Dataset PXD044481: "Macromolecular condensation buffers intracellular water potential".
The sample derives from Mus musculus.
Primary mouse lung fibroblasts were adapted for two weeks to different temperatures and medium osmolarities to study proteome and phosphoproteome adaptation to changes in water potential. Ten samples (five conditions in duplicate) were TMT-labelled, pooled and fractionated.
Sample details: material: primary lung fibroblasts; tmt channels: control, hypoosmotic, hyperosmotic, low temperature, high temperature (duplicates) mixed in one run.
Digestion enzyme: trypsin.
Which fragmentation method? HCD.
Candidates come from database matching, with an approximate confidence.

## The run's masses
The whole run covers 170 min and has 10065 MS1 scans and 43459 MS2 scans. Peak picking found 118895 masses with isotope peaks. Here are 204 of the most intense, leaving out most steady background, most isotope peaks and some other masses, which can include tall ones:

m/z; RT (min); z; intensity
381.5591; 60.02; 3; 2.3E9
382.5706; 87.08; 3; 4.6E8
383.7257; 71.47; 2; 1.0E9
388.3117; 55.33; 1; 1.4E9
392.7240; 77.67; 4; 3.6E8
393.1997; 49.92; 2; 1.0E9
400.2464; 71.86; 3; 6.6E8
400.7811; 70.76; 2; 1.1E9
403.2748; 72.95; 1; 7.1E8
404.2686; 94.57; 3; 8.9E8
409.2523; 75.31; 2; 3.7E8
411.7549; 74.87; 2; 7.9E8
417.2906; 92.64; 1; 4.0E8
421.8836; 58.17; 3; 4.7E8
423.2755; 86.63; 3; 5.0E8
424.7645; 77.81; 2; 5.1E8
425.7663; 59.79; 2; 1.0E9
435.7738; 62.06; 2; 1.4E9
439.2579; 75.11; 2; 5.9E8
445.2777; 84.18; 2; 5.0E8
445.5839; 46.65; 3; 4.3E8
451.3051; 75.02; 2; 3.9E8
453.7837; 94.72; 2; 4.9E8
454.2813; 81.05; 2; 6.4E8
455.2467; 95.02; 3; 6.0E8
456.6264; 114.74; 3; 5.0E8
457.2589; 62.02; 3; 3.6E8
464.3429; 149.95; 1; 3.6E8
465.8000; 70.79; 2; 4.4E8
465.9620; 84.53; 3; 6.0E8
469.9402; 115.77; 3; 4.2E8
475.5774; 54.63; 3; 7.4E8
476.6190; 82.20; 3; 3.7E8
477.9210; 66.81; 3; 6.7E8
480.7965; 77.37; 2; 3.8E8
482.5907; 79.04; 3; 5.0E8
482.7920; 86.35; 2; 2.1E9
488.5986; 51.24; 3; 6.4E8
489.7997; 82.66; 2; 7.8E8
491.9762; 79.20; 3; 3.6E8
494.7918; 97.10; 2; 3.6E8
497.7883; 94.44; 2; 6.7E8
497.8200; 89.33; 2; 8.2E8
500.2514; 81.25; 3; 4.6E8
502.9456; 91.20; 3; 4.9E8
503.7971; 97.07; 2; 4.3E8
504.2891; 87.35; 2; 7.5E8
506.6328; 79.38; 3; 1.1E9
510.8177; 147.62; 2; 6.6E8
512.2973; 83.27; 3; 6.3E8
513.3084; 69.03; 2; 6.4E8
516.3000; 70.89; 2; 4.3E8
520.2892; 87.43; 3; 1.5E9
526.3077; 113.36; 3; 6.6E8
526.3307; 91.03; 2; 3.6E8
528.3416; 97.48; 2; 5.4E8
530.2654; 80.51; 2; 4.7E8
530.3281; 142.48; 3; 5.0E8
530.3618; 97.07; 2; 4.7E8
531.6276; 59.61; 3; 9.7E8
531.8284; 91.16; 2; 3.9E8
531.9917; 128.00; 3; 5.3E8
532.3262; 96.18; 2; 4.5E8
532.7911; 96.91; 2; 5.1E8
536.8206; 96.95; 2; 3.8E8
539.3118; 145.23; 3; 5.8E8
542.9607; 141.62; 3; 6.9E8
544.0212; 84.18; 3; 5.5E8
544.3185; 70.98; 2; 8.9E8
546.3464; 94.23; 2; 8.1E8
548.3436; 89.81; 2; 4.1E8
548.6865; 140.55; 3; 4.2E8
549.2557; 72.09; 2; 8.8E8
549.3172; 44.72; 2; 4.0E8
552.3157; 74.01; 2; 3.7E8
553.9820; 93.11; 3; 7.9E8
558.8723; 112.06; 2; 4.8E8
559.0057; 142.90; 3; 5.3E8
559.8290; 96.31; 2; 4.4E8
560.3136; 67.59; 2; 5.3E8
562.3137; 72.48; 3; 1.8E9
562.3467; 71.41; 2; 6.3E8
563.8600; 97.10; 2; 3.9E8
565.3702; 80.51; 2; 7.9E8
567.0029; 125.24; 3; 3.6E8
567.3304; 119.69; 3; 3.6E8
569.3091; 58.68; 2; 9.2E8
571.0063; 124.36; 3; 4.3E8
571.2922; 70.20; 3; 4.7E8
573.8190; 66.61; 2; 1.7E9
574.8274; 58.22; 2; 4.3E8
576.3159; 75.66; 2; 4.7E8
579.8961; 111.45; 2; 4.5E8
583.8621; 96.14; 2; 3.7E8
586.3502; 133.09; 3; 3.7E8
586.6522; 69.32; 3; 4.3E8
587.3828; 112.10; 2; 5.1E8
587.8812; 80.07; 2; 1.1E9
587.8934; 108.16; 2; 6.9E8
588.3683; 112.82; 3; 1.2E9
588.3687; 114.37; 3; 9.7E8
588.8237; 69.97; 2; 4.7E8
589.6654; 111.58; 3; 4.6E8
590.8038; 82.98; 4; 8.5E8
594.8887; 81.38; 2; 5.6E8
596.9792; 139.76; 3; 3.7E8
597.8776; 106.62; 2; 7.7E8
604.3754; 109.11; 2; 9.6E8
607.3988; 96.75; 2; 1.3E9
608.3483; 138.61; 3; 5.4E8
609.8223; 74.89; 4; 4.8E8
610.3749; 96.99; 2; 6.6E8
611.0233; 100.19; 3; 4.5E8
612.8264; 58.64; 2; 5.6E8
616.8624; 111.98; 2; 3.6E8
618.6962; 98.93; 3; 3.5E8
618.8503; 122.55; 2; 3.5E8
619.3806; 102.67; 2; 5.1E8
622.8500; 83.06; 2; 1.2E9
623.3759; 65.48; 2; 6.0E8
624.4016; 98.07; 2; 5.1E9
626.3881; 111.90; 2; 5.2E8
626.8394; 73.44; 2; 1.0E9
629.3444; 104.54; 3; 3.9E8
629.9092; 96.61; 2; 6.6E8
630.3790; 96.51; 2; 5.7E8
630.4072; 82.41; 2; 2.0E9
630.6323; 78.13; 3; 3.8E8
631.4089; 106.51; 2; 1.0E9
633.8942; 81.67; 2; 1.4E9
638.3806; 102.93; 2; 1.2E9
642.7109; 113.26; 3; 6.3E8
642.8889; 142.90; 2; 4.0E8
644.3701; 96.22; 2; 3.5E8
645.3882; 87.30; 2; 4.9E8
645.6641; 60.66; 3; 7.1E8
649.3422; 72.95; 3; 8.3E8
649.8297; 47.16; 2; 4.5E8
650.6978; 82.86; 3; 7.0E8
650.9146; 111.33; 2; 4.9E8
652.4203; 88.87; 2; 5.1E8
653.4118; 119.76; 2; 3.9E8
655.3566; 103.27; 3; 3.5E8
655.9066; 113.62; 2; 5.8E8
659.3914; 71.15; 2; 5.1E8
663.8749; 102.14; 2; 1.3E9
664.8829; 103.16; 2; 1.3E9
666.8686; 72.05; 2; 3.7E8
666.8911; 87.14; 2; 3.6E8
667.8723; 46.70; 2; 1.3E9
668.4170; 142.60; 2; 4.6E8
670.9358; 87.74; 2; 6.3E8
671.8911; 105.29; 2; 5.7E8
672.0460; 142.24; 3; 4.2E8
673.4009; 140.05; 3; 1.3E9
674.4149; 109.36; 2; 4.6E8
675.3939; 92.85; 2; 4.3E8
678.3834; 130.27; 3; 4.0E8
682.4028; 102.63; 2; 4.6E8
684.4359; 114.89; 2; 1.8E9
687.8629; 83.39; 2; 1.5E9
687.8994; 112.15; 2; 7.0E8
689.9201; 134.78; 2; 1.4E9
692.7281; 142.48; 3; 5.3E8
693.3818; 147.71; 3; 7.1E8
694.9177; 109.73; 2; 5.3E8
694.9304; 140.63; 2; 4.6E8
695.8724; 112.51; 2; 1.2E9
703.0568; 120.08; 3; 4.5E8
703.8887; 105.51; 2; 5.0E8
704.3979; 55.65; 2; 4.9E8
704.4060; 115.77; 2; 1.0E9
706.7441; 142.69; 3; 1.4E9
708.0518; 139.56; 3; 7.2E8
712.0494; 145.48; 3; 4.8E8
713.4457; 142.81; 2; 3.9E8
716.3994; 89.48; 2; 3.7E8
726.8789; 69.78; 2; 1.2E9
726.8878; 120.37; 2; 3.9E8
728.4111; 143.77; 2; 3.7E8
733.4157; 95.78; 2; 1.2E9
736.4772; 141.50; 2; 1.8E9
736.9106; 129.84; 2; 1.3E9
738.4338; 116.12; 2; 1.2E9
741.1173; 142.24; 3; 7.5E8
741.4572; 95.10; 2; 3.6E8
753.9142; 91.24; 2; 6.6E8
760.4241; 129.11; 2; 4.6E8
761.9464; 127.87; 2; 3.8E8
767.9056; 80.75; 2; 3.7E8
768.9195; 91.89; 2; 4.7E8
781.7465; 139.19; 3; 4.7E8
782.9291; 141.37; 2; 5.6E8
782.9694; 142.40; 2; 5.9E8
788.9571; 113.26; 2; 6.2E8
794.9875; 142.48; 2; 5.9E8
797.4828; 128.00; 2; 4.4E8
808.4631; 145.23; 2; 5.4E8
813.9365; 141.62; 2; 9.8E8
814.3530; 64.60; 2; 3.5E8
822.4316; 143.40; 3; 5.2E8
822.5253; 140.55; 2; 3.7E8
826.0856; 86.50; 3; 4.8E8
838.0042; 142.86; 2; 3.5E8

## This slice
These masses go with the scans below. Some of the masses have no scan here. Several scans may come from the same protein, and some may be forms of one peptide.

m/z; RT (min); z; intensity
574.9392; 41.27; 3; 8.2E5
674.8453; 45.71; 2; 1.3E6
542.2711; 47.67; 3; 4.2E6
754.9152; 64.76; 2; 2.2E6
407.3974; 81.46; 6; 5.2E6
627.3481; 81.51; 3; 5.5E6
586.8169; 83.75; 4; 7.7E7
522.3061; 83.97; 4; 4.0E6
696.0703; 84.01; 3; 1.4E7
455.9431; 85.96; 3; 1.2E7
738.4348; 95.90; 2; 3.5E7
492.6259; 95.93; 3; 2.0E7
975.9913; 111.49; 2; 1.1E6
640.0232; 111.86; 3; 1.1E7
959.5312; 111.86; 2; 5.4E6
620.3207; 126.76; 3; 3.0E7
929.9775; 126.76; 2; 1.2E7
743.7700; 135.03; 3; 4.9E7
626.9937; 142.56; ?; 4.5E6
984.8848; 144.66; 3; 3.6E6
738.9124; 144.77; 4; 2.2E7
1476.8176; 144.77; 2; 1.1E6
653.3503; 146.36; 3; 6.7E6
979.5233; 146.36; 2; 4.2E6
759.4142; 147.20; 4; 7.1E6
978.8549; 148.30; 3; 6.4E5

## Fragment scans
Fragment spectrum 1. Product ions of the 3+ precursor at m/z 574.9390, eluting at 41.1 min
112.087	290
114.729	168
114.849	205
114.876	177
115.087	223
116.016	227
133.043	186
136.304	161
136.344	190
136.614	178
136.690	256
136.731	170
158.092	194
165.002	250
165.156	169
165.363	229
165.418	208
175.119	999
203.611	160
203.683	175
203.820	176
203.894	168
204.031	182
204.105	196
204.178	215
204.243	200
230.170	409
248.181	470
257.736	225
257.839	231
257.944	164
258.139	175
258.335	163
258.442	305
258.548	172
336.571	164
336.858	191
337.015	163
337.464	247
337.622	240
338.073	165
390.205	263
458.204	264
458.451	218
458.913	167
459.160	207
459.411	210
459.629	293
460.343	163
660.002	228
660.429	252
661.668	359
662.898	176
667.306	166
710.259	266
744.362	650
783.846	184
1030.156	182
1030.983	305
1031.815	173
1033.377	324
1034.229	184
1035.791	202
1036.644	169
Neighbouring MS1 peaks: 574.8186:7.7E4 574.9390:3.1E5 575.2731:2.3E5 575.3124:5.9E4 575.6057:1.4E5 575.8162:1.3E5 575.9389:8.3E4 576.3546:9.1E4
Fragment annotation:
imm R-NH3	112.09
imm C(cam)	133.04
y1-NH3	158.09
y1	175.12
tag ion	230.17
b1	390.21
b8++	667.31
b3	710.26
y6	744.36
Top candidate: (tmt)-C(cam)C(cam)C(cam)LRPQESQR
Confidence in the match: secure, 98%
Source protein: F-box only protein 38 (Fbxo38, Q8BMI0)

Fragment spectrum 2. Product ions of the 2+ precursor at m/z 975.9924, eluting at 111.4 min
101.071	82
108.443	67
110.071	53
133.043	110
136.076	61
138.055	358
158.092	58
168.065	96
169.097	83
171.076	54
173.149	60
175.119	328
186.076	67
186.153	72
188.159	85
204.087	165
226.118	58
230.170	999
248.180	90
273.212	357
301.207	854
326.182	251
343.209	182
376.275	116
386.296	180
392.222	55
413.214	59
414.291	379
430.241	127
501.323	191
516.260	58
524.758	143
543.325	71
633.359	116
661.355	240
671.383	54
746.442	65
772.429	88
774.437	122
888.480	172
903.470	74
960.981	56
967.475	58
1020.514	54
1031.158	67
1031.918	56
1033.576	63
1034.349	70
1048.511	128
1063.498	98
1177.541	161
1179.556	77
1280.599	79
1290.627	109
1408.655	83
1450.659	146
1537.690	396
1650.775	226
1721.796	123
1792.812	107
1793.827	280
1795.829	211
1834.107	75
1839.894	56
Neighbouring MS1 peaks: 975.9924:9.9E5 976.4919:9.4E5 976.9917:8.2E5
Fragment annotation:
imm Q	101.07
imm C(cam)	133.04
y1-NH3	158.09
int PA	169.10
y1	175.12
tag ion	230.17
a1	273.21
b1	301.21
y3-NH3	326.18
y3	343.21
a2	386.30
y4-NH3	413.21
b2	414.29
y4	430.24
b3	501.32
y5	543.33
a4	633.36
b4	661.36
y6	671.38
a5	746.44
y7	772.43
b5	774.44
b6	888.48
y8	903.47
precursor-NH3++	967.48
a7	1020.51
b7	1048.51
y9	1063.50
y10	1177.54
b8	1179.56
b9	1280.60
y11	1290.63
b10	1408.66
y12	1450.66
y13	1537.69
y14	1650.78
Top candidate: (tmt)-AISC(cam)LNC(cam)MTQLSPAR
Confidence in the match: secure, 99%
Source protein: Wolframin (Wfs1, P56695)

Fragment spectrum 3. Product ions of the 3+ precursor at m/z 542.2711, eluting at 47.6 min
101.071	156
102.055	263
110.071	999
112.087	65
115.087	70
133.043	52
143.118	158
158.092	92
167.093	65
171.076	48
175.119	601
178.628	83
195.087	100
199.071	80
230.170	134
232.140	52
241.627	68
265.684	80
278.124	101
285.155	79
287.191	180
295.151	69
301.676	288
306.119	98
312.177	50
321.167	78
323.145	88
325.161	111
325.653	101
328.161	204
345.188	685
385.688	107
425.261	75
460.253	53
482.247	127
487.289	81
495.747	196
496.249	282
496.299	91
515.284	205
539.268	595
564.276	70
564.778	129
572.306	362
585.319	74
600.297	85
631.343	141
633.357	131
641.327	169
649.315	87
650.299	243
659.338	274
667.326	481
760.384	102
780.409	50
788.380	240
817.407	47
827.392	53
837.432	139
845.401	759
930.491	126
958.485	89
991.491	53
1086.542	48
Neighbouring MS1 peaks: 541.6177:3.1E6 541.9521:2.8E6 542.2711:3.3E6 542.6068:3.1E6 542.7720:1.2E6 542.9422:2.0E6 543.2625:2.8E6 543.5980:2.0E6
Fragment annotation:
imm Q	101.07
imm E	102.06
imm H	110.07
imm R-NH3	112.09
y1-NH3	158.09
int GH-CO	167.09
int P(ox)G	171.08
y1	175.12
int GH	195.09
tag ion	230.17
y2	232.14
y4++	241.63
b1	287.19
int QGH	323.15
y6-NH3++	325.65
y3-NH3	328.16
y3	345.19
y4	482.25
a3	487.29
b3	515.28
y5	539.27
b4	572.31
a5	631.34
b5-H2O	641.33
y6-NH3	650.30
b5	659.34
y6	667.33
a6	760.38
y7	780.41
b6	788.38
a7	817.41
b7-H2O	827.39
y8	837.43
b7	845.40
a8	930.49
b8	958.49
b9	1086.54
Top candidate: (tmt)-GPMGSEGIQGHP(ox)GR
Confidence in the match: probable, 90%
Source protein: Type IV collagen alpha 6 chain (Col4a6, Q9ESQ1)

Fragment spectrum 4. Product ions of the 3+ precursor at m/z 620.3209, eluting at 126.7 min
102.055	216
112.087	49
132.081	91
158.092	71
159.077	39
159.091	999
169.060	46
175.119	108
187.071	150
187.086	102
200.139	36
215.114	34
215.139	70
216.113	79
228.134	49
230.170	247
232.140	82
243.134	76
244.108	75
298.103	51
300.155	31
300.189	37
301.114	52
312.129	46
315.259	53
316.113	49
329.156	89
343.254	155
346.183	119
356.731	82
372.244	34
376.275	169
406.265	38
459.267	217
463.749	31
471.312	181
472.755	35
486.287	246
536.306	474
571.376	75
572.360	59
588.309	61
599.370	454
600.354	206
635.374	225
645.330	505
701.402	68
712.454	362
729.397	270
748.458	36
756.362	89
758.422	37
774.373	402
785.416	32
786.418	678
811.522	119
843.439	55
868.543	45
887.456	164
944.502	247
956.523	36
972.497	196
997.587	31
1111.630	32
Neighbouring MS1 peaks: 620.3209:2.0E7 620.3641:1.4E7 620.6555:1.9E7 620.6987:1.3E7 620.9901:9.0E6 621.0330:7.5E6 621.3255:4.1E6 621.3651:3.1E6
Fragment annotation:
imm E	102.06
imm R-NH3	112.09
y1-NH3	158.09
int EG-CO	159.08
imm W	159.09
int EG-H2O	169.06
y1	175.12
int EG	187.07
int LN-CO	200.14
y2-NH3	215.11
int LE-CO	215.14
int GW-CO	216.11
int LN	228.13
tag ion	230.17
y2	232.14
int LE	243.13
int GW	244.11
int EEG-H2O	298.10
int LEG	300.16
a1	315.26
int EEG	316.11
y3-NH3	329.16
b1	343.25
y3	346.18
y4	459.27
b2	471.31
a3	572.36
y5	588.31
b3	600.35
y6	645.33
a4	701.40
b4	729.40
y7-H2O	756.36
a5	758.42
y7	774.37
b5	786.42
y8	887.46
a6	944.50
b6	972.50
Top candidate: (tmt)-LQEEGWLEGELNGR
Confidence in the match: secure, 99%
Source protein: CD2-associated protein (Cd2ap, Q9JLQ0)
Probably mixed in: (tmt)-AANILVGENLVC(cam)K(tmt)/3 at m/z 620.36, with b2 372.24, y1 376.28, b3 486.29, y2 536.31, b4 599.37, y3 635.37, b5 712.45, y4 748.46, b6 811.52, b7 868.54, b8 997.59, b9 1111.63

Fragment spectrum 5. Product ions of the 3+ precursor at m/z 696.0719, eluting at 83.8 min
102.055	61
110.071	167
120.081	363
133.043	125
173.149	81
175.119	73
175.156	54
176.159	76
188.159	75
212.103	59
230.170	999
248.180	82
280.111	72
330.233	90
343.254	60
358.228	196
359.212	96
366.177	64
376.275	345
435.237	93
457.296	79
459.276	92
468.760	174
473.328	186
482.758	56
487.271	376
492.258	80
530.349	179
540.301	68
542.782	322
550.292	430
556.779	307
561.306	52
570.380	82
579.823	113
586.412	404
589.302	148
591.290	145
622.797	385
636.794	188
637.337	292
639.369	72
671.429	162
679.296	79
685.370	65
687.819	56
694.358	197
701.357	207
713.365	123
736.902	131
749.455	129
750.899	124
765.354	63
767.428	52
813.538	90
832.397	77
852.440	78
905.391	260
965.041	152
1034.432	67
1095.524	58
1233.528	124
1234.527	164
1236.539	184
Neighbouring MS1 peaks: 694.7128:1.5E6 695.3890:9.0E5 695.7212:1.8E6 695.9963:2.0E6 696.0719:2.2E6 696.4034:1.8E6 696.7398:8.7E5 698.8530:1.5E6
Fragment annotation:
imm E	102.06
tag ion	230.17
b1	359.21
y1	376.28
a3	561.31
b6++	579.82
y3	586.41
b3	589.30
b7++	637.34
b8++	694.36
y9++	749.46
b9++	750.90
y5	813.54
Top candidate: (tmt)-ETEPK(tmt)DDNLPIK(tmt)
Confidence in the match: secure, 99%
Source protein: CD2-associated protein (Cd2ap, Q9JLQ0)

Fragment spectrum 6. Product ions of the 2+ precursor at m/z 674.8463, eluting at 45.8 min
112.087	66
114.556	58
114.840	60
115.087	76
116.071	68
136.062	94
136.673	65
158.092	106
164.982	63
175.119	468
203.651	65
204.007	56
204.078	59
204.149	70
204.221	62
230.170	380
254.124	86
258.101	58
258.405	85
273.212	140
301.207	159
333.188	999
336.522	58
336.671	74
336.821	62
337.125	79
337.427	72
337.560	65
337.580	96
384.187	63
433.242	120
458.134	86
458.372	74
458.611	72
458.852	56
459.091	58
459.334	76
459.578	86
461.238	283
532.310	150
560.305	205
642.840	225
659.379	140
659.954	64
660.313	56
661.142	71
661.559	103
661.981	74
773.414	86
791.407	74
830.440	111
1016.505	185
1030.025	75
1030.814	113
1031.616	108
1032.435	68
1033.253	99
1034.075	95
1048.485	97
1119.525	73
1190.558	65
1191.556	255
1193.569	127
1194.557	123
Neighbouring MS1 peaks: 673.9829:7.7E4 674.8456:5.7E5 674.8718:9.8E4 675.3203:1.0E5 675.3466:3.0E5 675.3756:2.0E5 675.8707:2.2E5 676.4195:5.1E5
Fragment annotation:
imm R-NH3	112.09
y1-NH3	158.09
y1	175.12
tag ion	230.17
a1	273.21
b1	301.21
y3	333.19
a2	433.24
b2	461.24
a3	532.31
b3	560.31
b4	659.38
b5	773.41
b6	830.44
b8	1016.51
y10	1048.49
Top candidate: (tmt)-AC(cam)VVNGADGTR
Confidence in the match: secure, 99%
Source protein: F-box only protein 38 (Fbxo38, Q8BMI0)

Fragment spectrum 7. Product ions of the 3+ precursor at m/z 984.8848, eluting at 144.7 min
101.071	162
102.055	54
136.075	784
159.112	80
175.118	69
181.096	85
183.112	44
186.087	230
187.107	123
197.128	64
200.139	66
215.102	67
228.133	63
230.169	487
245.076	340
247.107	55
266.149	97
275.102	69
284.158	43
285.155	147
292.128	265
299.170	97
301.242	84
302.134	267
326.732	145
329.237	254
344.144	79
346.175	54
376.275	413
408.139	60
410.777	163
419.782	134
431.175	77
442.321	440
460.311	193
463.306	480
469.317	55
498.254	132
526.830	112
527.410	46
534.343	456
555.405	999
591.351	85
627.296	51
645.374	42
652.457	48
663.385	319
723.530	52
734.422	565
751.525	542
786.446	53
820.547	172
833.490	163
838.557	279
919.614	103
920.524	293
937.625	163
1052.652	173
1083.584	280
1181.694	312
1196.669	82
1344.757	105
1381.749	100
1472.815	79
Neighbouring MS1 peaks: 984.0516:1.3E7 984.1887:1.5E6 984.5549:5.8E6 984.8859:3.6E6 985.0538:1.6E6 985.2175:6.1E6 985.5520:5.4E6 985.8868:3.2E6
Fragment annotation:
imm Q	101.07
imm E	102.06
imm Y	136.08
int VS-CO	159.11
int GQ	186.09
int VS	187.11
int PV	197.13
int QV-CO	200.14
int VD	215.10
int QV	228.13
tag ion	230.17
int DE	245.08
int PVS-H2O	266.15
int PVS	284.16
int QVG	285.16
int YQ	292.13
int GQL	299.17
a1	301.24
int SVD	302.13
b1	329.24
int VDE	344.14
y1	376.28
int DEY	408.14
int SVDE	431.18
b2	442.32
y2	463.31
int PVSVD	498.25
a3	527.41
y3	534.34
b3	555.41
int PVSVDE	627.30
y4-H2O	645.37
b4	652.46
y4	663.39
a5	723.53
y5	734.42
b5	751.53
b6-H2O	820.55
y6	833.49
b6	838.56
b7-H2O	919.61
y7	920.52
b7	937.63
b8	1052.65
y8	1083.58
b9	1181.69
y9	1196.67
b10	1344.76
y11	1381.75
b11	1472.82
Top candidate: (tmt)-VILPVSVDEYQVGQLYSVAEASK(tmt)
Confidence in the match: secure, 99%
Source protein: Phosphatidylinositol transfer protein alpha isoform (Pitpna, P53810)

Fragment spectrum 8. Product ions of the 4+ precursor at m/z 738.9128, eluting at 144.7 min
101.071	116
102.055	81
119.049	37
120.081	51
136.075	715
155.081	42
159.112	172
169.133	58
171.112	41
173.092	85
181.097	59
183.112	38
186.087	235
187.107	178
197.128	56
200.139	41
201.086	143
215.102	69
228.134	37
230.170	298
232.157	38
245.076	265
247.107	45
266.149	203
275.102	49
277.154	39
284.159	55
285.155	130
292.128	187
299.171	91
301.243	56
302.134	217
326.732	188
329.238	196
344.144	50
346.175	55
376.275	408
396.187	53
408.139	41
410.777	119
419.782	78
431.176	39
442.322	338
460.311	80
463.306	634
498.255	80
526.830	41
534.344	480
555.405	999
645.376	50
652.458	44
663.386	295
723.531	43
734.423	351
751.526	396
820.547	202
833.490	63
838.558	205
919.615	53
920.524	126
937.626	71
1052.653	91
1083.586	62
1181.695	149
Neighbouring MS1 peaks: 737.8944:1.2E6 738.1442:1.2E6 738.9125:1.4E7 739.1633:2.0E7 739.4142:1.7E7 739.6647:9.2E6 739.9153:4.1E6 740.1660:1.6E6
Same neutral mass as scan 7, at another charge and at about the same time. The peaks in common include scan 7's y1, y2, y3, y4, y5, y6, y7 and y8.
Fragment annotation:
imm Q	101.07
imm E	102.06
imm Y	136.08
int VS-CO	159.11
int PV-CO	169.13
int VA	171.11
int AE-CO	173.09
int GQ	186.09
int VS	187.11
int PV	197.13
int QV-CO	200.14
int AE	201.09
int VD	215.10
int QV	228.13
tag ion	230.17
y2++	232.16
int DE	245.08
int PVS-H2O	266.15
int LY	277.15
int PVS	284.16
int QVG	285.16
int YQ	292.13
int GQL	299.17
a1	301.24
int SVD	302.13
b1	329.24
int VDE	344.14
y1	376.28
int DEY	408.14
int SVDE	431.18
b2	442.32
y2	463.31
int PVSVD	498.26
y3	534.34
b3	555.41
y4-H2O	645.38
b4	652.46
y4	663.39
a5	723.53
y5	734.42
b5	751.53
b6-H2O	820.55
y6	833.49
b6	838.56
b7-H2O	919.62
y7	920.52
b7	937.63
b8	1052.65
y8	1083.59
b9	1181.70
Top candidate: (tmt)-VILPVSVDEYQVGQLYSVAEASK(tmt)
Confidence in the match: secure, 99%
Source protein: Phosphatidylinositol transfer protein alpha isoform (Pitpna, P53810)

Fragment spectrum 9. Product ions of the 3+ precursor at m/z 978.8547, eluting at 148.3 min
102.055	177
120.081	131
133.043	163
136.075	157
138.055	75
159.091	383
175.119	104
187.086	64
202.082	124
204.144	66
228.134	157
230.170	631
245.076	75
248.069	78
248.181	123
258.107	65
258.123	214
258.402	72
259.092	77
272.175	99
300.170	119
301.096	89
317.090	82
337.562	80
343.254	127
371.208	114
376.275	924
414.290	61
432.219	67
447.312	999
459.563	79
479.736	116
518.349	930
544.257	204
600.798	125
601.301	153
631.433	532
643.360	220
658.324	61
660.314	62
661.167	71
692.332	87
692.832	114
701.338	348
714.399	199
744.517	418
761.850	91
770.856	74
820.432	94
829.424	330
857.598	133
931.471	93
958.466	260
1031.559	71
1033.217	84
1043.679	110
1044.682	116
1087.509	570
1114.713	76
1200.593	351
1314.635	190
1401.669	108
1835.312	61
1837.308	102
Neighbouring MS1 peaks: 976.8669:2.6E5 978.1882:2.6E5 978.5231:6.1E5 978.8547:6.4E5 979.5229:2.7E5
Fragment annotation:
imm E	102.06
imm C(cam)	133.04
imm W	159.09
int NS	202.08
int LN	228.13
tag ion	230.17
int DE	245.08
int SC(cam)	248.07
int AW	258.12
int EE	259.09
int WL-CO	272.18
int WL	300.17
b1	343.25
int AWL	371.21
y1	376.28
b2	414.29
y2	447.31
y3	518.35
y4	631.43
b4	643.36
b5	714.40
y5	744.52
b6	829.42
y6	857.60
b7	958.47
y7	1043.68
y7 13C	1044.68
b8	1087.51
y8	1114.71
b9	1200.59
b10	1314.64
b11	1401.67
Top candidate: (tmt)-LANDADEELNSC(cam)SAVAWLILAAK(tmt) at M+2
Confidence in the match: secure, 99%
Source protein: Wolframin (Wfs1, P56695)

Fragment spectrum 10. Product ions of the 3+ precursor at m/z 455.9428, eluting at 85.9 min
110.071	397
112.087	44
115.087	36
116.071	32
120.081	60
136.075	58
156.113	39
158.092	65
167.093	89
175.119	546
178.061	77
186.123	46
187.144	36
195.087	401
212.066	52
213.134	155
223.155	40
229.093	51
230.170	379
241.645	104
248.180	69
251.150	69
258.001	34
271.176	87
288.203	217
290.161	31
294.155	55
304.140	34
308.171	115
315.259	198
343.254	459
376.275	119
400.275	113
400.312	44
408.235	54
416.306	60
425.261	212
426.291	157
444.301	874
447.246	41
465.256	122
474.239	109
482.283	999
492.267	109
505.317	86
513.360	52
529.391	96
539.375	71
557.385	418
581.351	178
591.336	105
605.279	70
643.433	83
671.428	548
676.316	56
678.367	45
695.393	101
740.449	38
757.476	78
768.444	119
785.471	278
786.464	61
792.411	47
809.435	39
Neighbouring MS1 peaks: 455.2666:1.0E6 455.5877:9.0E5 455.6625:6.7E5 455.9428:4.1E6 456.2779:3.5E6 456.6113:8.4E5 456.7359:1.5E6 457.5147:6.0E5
Fragment annotation:
imm H	110.07
imm R-NH3	112.09
y1-NH3	158.09
int GH-CO	167.09
y1	175.12
int GH	195.09
y3++	213.13
int HL-CO	223.16
int NN	229.09
tag ion	230.17
y4++	241.65
int HL	251.15
y2-NH3	271.18
y2	288.20
int VGH	294.16
int GHL	308.17
a1	315.26
b1	343.25
y3-NH3	408.24
a2	416.31
y3	425.26
b2-H2O	426.29
b2	444.30
y4-NH3	465.26
y4	482.28
a3	529.39
b3-H2O	539.38
b3	557.39
y5	581.35
a4	643.43
b4	671.43
y6-NH3	678.37
y6	695.39
a5	757.48
b5-NH3	768.44
b5	785.47
y7-NH3	792.41
y7	809.44
Top candidate: (tmt)-ITLNNVGHLR
Confidence in the match: secure, 99%
Source protein: G-protein-signaling modulator 1 (Gpsm1, Q6IR34)

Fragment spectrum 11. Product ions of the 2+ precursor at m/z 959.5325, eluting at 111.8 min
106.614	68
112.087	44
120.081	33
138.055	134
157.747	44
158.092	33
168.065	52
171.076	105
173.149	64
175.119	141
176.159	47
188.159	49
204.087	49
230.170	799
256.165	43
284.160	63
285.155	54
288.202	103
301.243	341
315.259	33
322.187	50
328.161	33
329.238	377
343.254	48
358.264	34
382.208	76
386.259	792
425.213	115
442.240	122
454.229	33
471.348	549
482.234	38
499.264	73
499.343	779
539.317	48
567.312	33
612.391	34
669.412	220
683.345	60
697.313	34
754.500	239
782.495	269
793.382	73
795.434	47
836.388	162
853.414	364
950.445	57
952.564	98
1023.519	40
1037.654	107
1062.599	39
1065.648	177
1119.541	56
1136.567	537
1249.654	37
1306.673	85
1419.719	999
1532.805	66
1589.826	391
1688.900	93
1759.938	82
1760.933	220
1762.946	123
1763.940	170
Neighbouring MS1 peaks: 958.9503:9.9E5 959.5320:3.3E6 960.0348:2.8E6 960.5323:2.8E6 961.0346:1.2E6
Fragment annotation:
imm R-NH3	112.09
y1-NH3	158.09
int P(ox)G	171.08
y1	175.12
tag ion	230.17
int GLP(ox)	284.16
a1	301.24
y3-NH3	328.16
b1	329.24
a2	358.26
b2	386.26
y4-NH3	425.21
y4	442.24
int P(ox)GLP(ox)G	454.23
a3	471.35
y5-NH3	482.23
y5	499.26
b3	499.34
int P(ox)GLP(ox)GL	567.31
b4	612.39
b5	669.41
y7	683.35
a6	754.50
b6	782.50
y9-NH3	836.39
y9	853.41
b8	952.56
y11	1023.52
a9	1037.65
b9	1065.65
y12-NH3	1119.54
y12	1136.57
y13	1249.65
y14	1306.67
y15	1419.72
y16	1532.81
y17	1589.83
Top candidate: (tmt)-VGLP(ox)GLP(ox)GLP(ox)GPSGPP(ox)GR
Confidence in the match: favoured, 75%
Source protein: Type IV collagen alpha 6 chain (Col4a6, Q9ESQ1), if the peptide is right

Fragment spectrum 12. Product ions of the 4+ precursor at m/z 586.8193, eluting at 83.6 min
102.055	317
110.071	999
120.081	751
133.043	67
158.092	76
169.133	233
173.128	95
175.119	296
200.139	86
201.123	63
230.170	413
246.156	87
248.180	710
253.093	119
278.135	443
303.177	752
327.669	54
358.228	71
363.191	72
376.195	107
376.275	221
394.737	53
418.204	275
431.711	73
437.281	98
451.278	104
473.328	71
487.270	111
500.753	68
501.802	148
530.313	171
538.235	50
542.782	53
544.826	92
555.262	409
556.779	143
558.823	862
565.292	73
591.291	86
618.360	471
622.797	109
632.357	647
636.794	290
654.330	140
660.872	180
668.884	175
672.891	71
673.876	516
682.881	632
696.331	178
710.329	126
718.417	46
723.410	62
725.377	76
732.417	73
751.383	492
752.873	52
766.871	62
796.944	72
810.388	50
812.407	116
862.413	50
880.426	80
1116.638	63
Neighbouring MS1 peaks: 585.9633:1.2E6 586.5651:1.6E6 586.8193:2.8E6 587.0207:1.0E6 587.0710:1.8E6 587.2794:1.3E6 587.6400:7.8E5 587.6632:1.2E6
Fragment annotation: none
Top candidate: no confident match

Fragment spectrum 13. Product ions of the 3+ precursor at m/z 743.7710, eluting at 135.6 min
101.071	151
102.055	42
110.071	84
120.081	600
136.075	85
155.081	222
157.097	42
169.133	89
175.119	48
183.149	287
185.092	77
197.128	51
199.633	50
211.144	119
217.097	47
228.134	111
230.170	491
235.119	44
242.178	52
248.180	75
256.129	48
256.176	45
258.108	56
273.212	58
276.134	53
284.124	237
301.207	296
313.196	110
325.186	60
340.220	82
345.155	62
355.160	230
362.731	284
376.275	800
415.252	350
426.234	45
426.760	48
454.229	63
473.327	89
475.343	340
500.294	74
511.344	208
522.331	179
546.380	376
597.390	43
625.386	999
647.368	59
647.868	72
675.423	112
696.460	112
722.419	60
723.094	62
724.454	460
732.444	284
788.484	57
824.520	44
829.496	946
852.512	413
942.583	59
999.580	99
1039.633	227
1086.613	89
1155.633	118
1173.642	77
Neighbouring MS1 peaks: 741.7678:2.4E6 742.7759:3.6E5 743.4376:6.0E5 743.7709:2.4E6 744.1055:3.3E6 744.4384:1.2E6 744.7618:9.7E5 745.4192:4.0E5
Fragment annotation: none
Top candidate: not identified

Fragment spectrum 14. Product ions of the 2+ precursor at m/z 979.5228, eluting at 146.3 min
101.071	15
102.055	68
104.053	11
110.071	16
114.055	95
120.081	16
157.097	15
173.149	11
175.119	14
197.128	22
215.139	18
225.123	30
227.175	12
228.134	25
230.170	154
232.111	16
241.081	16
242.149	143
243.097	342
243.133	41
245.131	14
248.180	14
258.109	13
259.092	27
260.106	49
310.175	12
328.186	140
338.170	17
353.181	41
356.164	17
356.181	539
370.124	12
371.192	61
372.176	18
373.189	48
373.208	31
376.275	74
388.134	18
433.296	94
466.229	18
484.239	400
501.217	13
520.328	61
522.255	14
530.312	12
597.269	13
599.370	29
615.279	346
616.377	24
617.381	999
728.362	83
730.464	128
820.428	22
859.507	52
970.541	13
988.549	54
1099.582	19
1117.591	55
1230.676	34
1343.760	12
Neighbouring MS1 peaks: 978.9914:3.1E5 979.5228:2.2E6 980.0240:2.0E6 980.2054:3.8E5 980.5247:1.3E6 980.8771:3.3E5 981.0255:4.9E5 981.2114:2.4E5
Fragment annotation:
imm Q	101.07
imm E	102.06
imm M	104.05
b1	114.06
int EL-CO	215.14
int EL-H2O	225.12
int LL	227.18
tag ion	230.17
int QM-CO	232.11
int EE-H2O	241.08
int LQ	242.15
b2	243.10
int EL	243.13
int ML	245.13
int EE	259.09
int QM	260.11
a3	328.19
b3-H2O	338.17
int ELQ-H2O	353.18
b3	356.18
int EEE-H2O	370.12
int ELQ	371.19
int LEE	372.18
int LQM	373.19
y1	376.28
int EEE	388.13
y2	433.30
b4-H2O	466.23
b4	484.24
int LEEE	501.22
y3	520.33
b5-H2O	597.27
y4-H2O	599.37
b5	615.28
y4	617.38
b6	728.36
y5	730.46
y6	859.51
y7-H2O	970.54
y7	988.55
y8-H2O	1099.58
y8	1117.59
y9	1230.68
y10	1343.76
Top candidate: (ac)-AELQMLLEEEIPSGK(tmt)
Confidence in the match: secure, 99%
Source protein: Abl interactor 1 (Abi1, Q8CBW3)

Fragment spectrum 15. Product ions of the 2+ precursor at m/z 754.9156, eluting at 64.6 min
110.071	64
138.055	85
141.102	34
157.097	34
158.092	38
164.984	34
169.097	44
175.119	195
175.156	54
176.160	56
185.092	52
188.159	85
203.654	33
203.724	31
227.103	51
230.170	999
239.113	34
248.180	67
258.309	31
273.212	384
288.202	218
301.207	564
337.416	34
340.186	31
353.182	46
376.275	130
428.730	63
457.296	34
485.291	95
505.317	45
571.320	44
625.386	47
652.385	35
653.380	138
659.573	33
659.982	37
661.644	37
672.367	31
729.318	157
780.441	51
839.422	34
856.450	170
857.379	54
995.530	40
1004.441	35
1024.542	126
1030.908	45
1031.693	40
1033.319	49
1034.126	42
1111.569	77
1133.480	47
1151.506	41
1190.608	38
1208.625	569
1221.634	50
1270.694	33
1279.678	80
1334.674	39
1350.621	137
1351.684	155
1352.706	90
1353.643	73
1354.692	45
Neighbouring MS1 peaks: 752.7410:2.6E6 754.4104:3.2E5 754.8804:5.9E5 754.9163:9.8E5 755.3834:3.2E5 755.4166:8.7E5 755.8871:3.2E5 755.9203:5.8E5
Fragment annotation:
int PA-CO	141.10
int PS-CO	157.10
y1-NH3	158.09
int PA	169.10
y1	175.12
int PS	185.09
int PE	227.10
tag ion	230.17
a1	273.21
y2	288.20
b1	301.21
int PEL	340.19
int PSPA	353.18
y8++	428.73
a3	457.30
b3	485.29
y5	571.32
a5	625.39
b5	653.38
y6	672.37
y8-NH3	839.42
y8	856.45
b9	995.53
y10	1024.54
y11	1111.57
y12-H2O	1190.61
y12	1208.63
b11	1221.63
Top candidate: (tmt)-APSPAPSTGPELR
Confidence in the match: secure, 99%
Source protein: Radiation-inducible immediate-early gene IEX-1 (Ier3, P46694)

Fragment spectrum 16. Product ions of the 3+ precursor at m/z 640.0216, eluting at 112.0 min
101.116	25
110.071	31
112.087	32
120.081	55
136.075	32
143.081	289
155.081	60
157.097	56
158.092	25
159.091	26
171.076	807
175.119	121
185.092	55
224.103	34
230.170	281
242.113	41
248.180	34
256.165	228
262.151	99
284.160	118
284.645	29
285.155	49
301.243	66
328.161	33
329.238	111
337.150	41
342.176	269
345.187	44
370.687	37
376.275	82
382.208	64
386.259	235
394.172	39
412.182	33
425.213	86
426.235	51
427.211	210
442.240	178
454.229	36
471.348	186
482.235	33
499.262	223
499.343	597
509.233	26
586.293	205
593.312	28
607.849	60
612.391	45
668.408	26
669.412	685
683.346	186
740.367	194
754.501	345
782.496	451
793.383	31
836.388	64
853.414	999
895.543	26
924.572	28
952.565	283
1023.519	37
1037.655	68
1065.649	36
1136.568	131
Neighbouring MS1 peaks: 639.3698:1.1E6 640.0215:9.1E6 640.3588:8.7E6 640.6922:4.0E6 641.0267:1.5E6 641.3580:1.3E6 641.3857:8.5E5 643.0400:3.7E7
Fragment annotation:
imm R-NH3	112.09
int P(ox)G-CO	143.08
int GP	155.08
int PS-CO	157.10
y1-NH3	158.09
int P(ox)G	171.08
y1	175.12
int PS	185.09
int GPS-H2O	224.10
tag ion	230.17
int GPS	242.11
int GLP(ox)	284.16
y6-H2O++	284.65
a1	301.24
y3-NH3	328.16
b1	329.24
y7++	342.18
y3	345.19
y8++	370.69
b2	386.26
int P(ox)GPSG	412.18
y4-NH3	425.21
y9++	427.21
y4	442.24
int P(ox)GLP(ox)G	454.23
a3	471.35
y5-NH3	482.24
y5	499.26
b3	499.34
int P(ox)GPSGP	509.23
y6	586.29
b4	612.39
b5	669.41
y7	683.35
y8	740.37
a6	754.50
b6	782.50
y9-NH3	836.39
y9	853.41
b7	895.54
a8	924.57
b8	952.57
y11	1023.52
a9	1037.66
b9	1065.65
y12	1136.57
Top candidate: (tmt)-VGLP(ox)GLP(ox)GLP(ox)GPSGPP(ox)GR
Confidence in the match: favoured, 75%
Source protein: Type IV collagen alpha 6 chain (Col4a6, Q9ESQ1), if the peptide is right

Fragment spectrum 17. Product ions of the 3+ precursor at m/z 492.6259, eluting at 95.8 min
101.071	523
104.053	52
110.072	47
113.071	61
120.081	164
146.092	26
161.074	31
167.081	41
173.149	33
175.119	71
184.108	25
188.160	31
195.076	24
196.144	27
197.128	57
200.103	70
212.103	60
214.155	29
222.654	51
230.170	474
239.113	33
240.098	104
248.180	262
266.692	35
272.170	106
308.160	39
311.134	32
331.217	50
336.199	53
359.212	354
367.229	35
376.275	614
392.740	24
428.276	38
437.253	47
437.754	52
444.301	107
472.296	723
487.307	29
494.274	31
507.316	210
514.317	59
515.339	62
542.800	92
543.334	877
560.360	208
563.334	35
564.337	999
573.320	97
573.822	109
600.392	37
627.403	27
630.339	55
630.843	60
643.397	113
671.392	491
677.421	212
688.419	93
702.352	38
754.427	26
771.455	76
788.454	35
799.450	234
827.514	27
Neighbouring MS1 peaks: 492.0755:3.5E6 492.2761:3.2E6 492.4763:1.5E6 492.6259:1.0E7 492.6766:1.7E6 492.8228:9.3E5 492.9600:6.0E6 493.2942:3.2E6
Fragment annotation:
imm Q	101.07
imm M	104.05
int AQ	200.10
tag ion	230.17
a1	331.22
b1	359.21
y1	376.28
a2	444.30
b2	472.30
y7-NH3++	494.27
y2	507.32
a3	515.34
b3	543.33
y3	564.34
a4	643.40
b4	671.39
y4	677.42
a5	771.46
y5-NH3	788.45
b5	799.45
Top candidate: (tmt)-EIAQQLGMK(tmt)
Confidence in the match: secure, 99%
Source protein: NADH dehydrogenase [ubiquinone] 1 alpha subcomplex subunit 10, mitochondrial (Ndufa10, Q99LC3)

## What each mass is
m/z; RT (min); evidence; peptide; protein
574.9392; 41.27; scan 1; (tmt)-C(cam)C(cam)C(cam)LRPQESQR; Fbxo38
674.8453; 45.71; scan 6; (tmt)-AC(cam)VVNGADGTR; Fbxo38
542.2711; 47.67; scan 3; (tmt)-GPMGSEGIQGHP(ox)GR; Col4a6
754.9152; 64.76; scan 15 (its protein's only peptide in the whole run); (tmt)-APSPAPSTGPELR; Ier3 (rests on one peptide)
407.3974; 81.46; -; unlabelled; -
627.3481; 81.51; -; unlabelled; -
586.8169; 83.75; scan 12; unlabelled; -
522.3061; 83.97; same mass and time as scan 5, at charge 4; (tmt)-ETEPK(tmt)DDNLPIK(tmt); Cd2ap
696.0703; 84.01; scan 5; (tmt)-ETEPK(tmt)DDNLPIK(tmt); Cd2ap
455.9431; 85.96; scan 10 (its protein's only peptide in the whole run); (tmt)-ITLNNVGHLR; Gpsm1 (rests on one peptide)
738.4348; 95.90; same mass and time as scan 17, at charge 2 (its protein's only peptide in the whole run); (tmt)-EIAQQLGMK(tmt); Ndufa10 (rests on one peptide)
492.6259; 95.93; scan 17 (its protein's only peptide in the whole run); (tmt)-EIAQQLGMK(tmt); Ndufa10 (rests on one peptide)
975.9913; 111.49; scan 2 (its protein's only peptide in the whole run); (tmt)-AISC(cam)LNC(cam)MTQLSPAR; Wfs1 (rests on one peptide)
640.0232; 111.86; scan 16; (tmt)-VGLP(ox)GLP(ox)GLP(ox)GPSGPP(ox)GR (uncertain); Col4a6, if the peptide is right
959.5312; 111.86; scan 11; (tmt)-VGLP(ox)GLP(ox)GLP(ox)GPSGPP(ox)GR (uncertain); Col4a6, if the peptide is right
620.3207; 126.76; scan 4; (tmt)-LQEEGWLEGELNGR; Cd2ap
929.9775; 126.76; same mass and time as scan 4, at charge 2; (tmt)-LQEEGWLEGELNGR; Cd2ap
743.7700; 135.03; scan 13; unlabelled; -
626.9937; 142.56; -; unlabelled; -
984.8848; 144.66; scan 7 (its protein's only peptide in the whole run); (tmt)-VILPVSVDEYQVGQLYSVAEASK(tmt); Pitpna (rests on one peptide)
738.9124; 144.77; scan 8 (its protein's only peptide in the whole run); (tmt)-VILPVSVDEYQVGQLYSVAEASK(tmt); Pitpna (rests on one peptide)
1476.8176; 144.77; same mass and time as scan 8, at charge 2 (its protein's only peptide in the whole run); (tmt)-VILPVSVDEYQVGQLYSVAEASK(tmt); Pitpna (rests on one peptide)
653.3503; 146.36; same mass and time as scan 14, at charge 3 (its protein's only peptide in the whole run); (ac)-AELQMLLEEEIPSGK(tmt); Abi1 (rests on one peptide)
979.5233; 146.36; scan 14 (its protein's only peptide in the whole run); (ac)-AELQMLLEEEIPSGK(tmt); Abi1 (rests on one peptide)
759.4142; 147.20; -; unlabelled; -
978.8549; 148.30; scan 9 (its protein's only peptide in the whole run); (tmt)-LANDADEELNSC(cam)SAVAWLILAAK(tmt) at M+2; Wfs1 (rests on one peptide)

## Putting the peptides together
- Scans 1 and 6: 2 peptides of F-box only protein 38 (Fbxo38, Q8BMI0). These scans cover residues 782-792 and 808-818 of its 1194 residues.
- Scans 2 and 9: 2 peptides of Wolframin (Wfs1, P56695). These scans cover residues 114-136 and 844-858 of its 890 residues.
- Scans 4 and 5: 2 peptides of CD2-associated protein (Cd2ap, Q9JLQ0). These scans cover residues 32-45 and 60-71 of its 637 residues.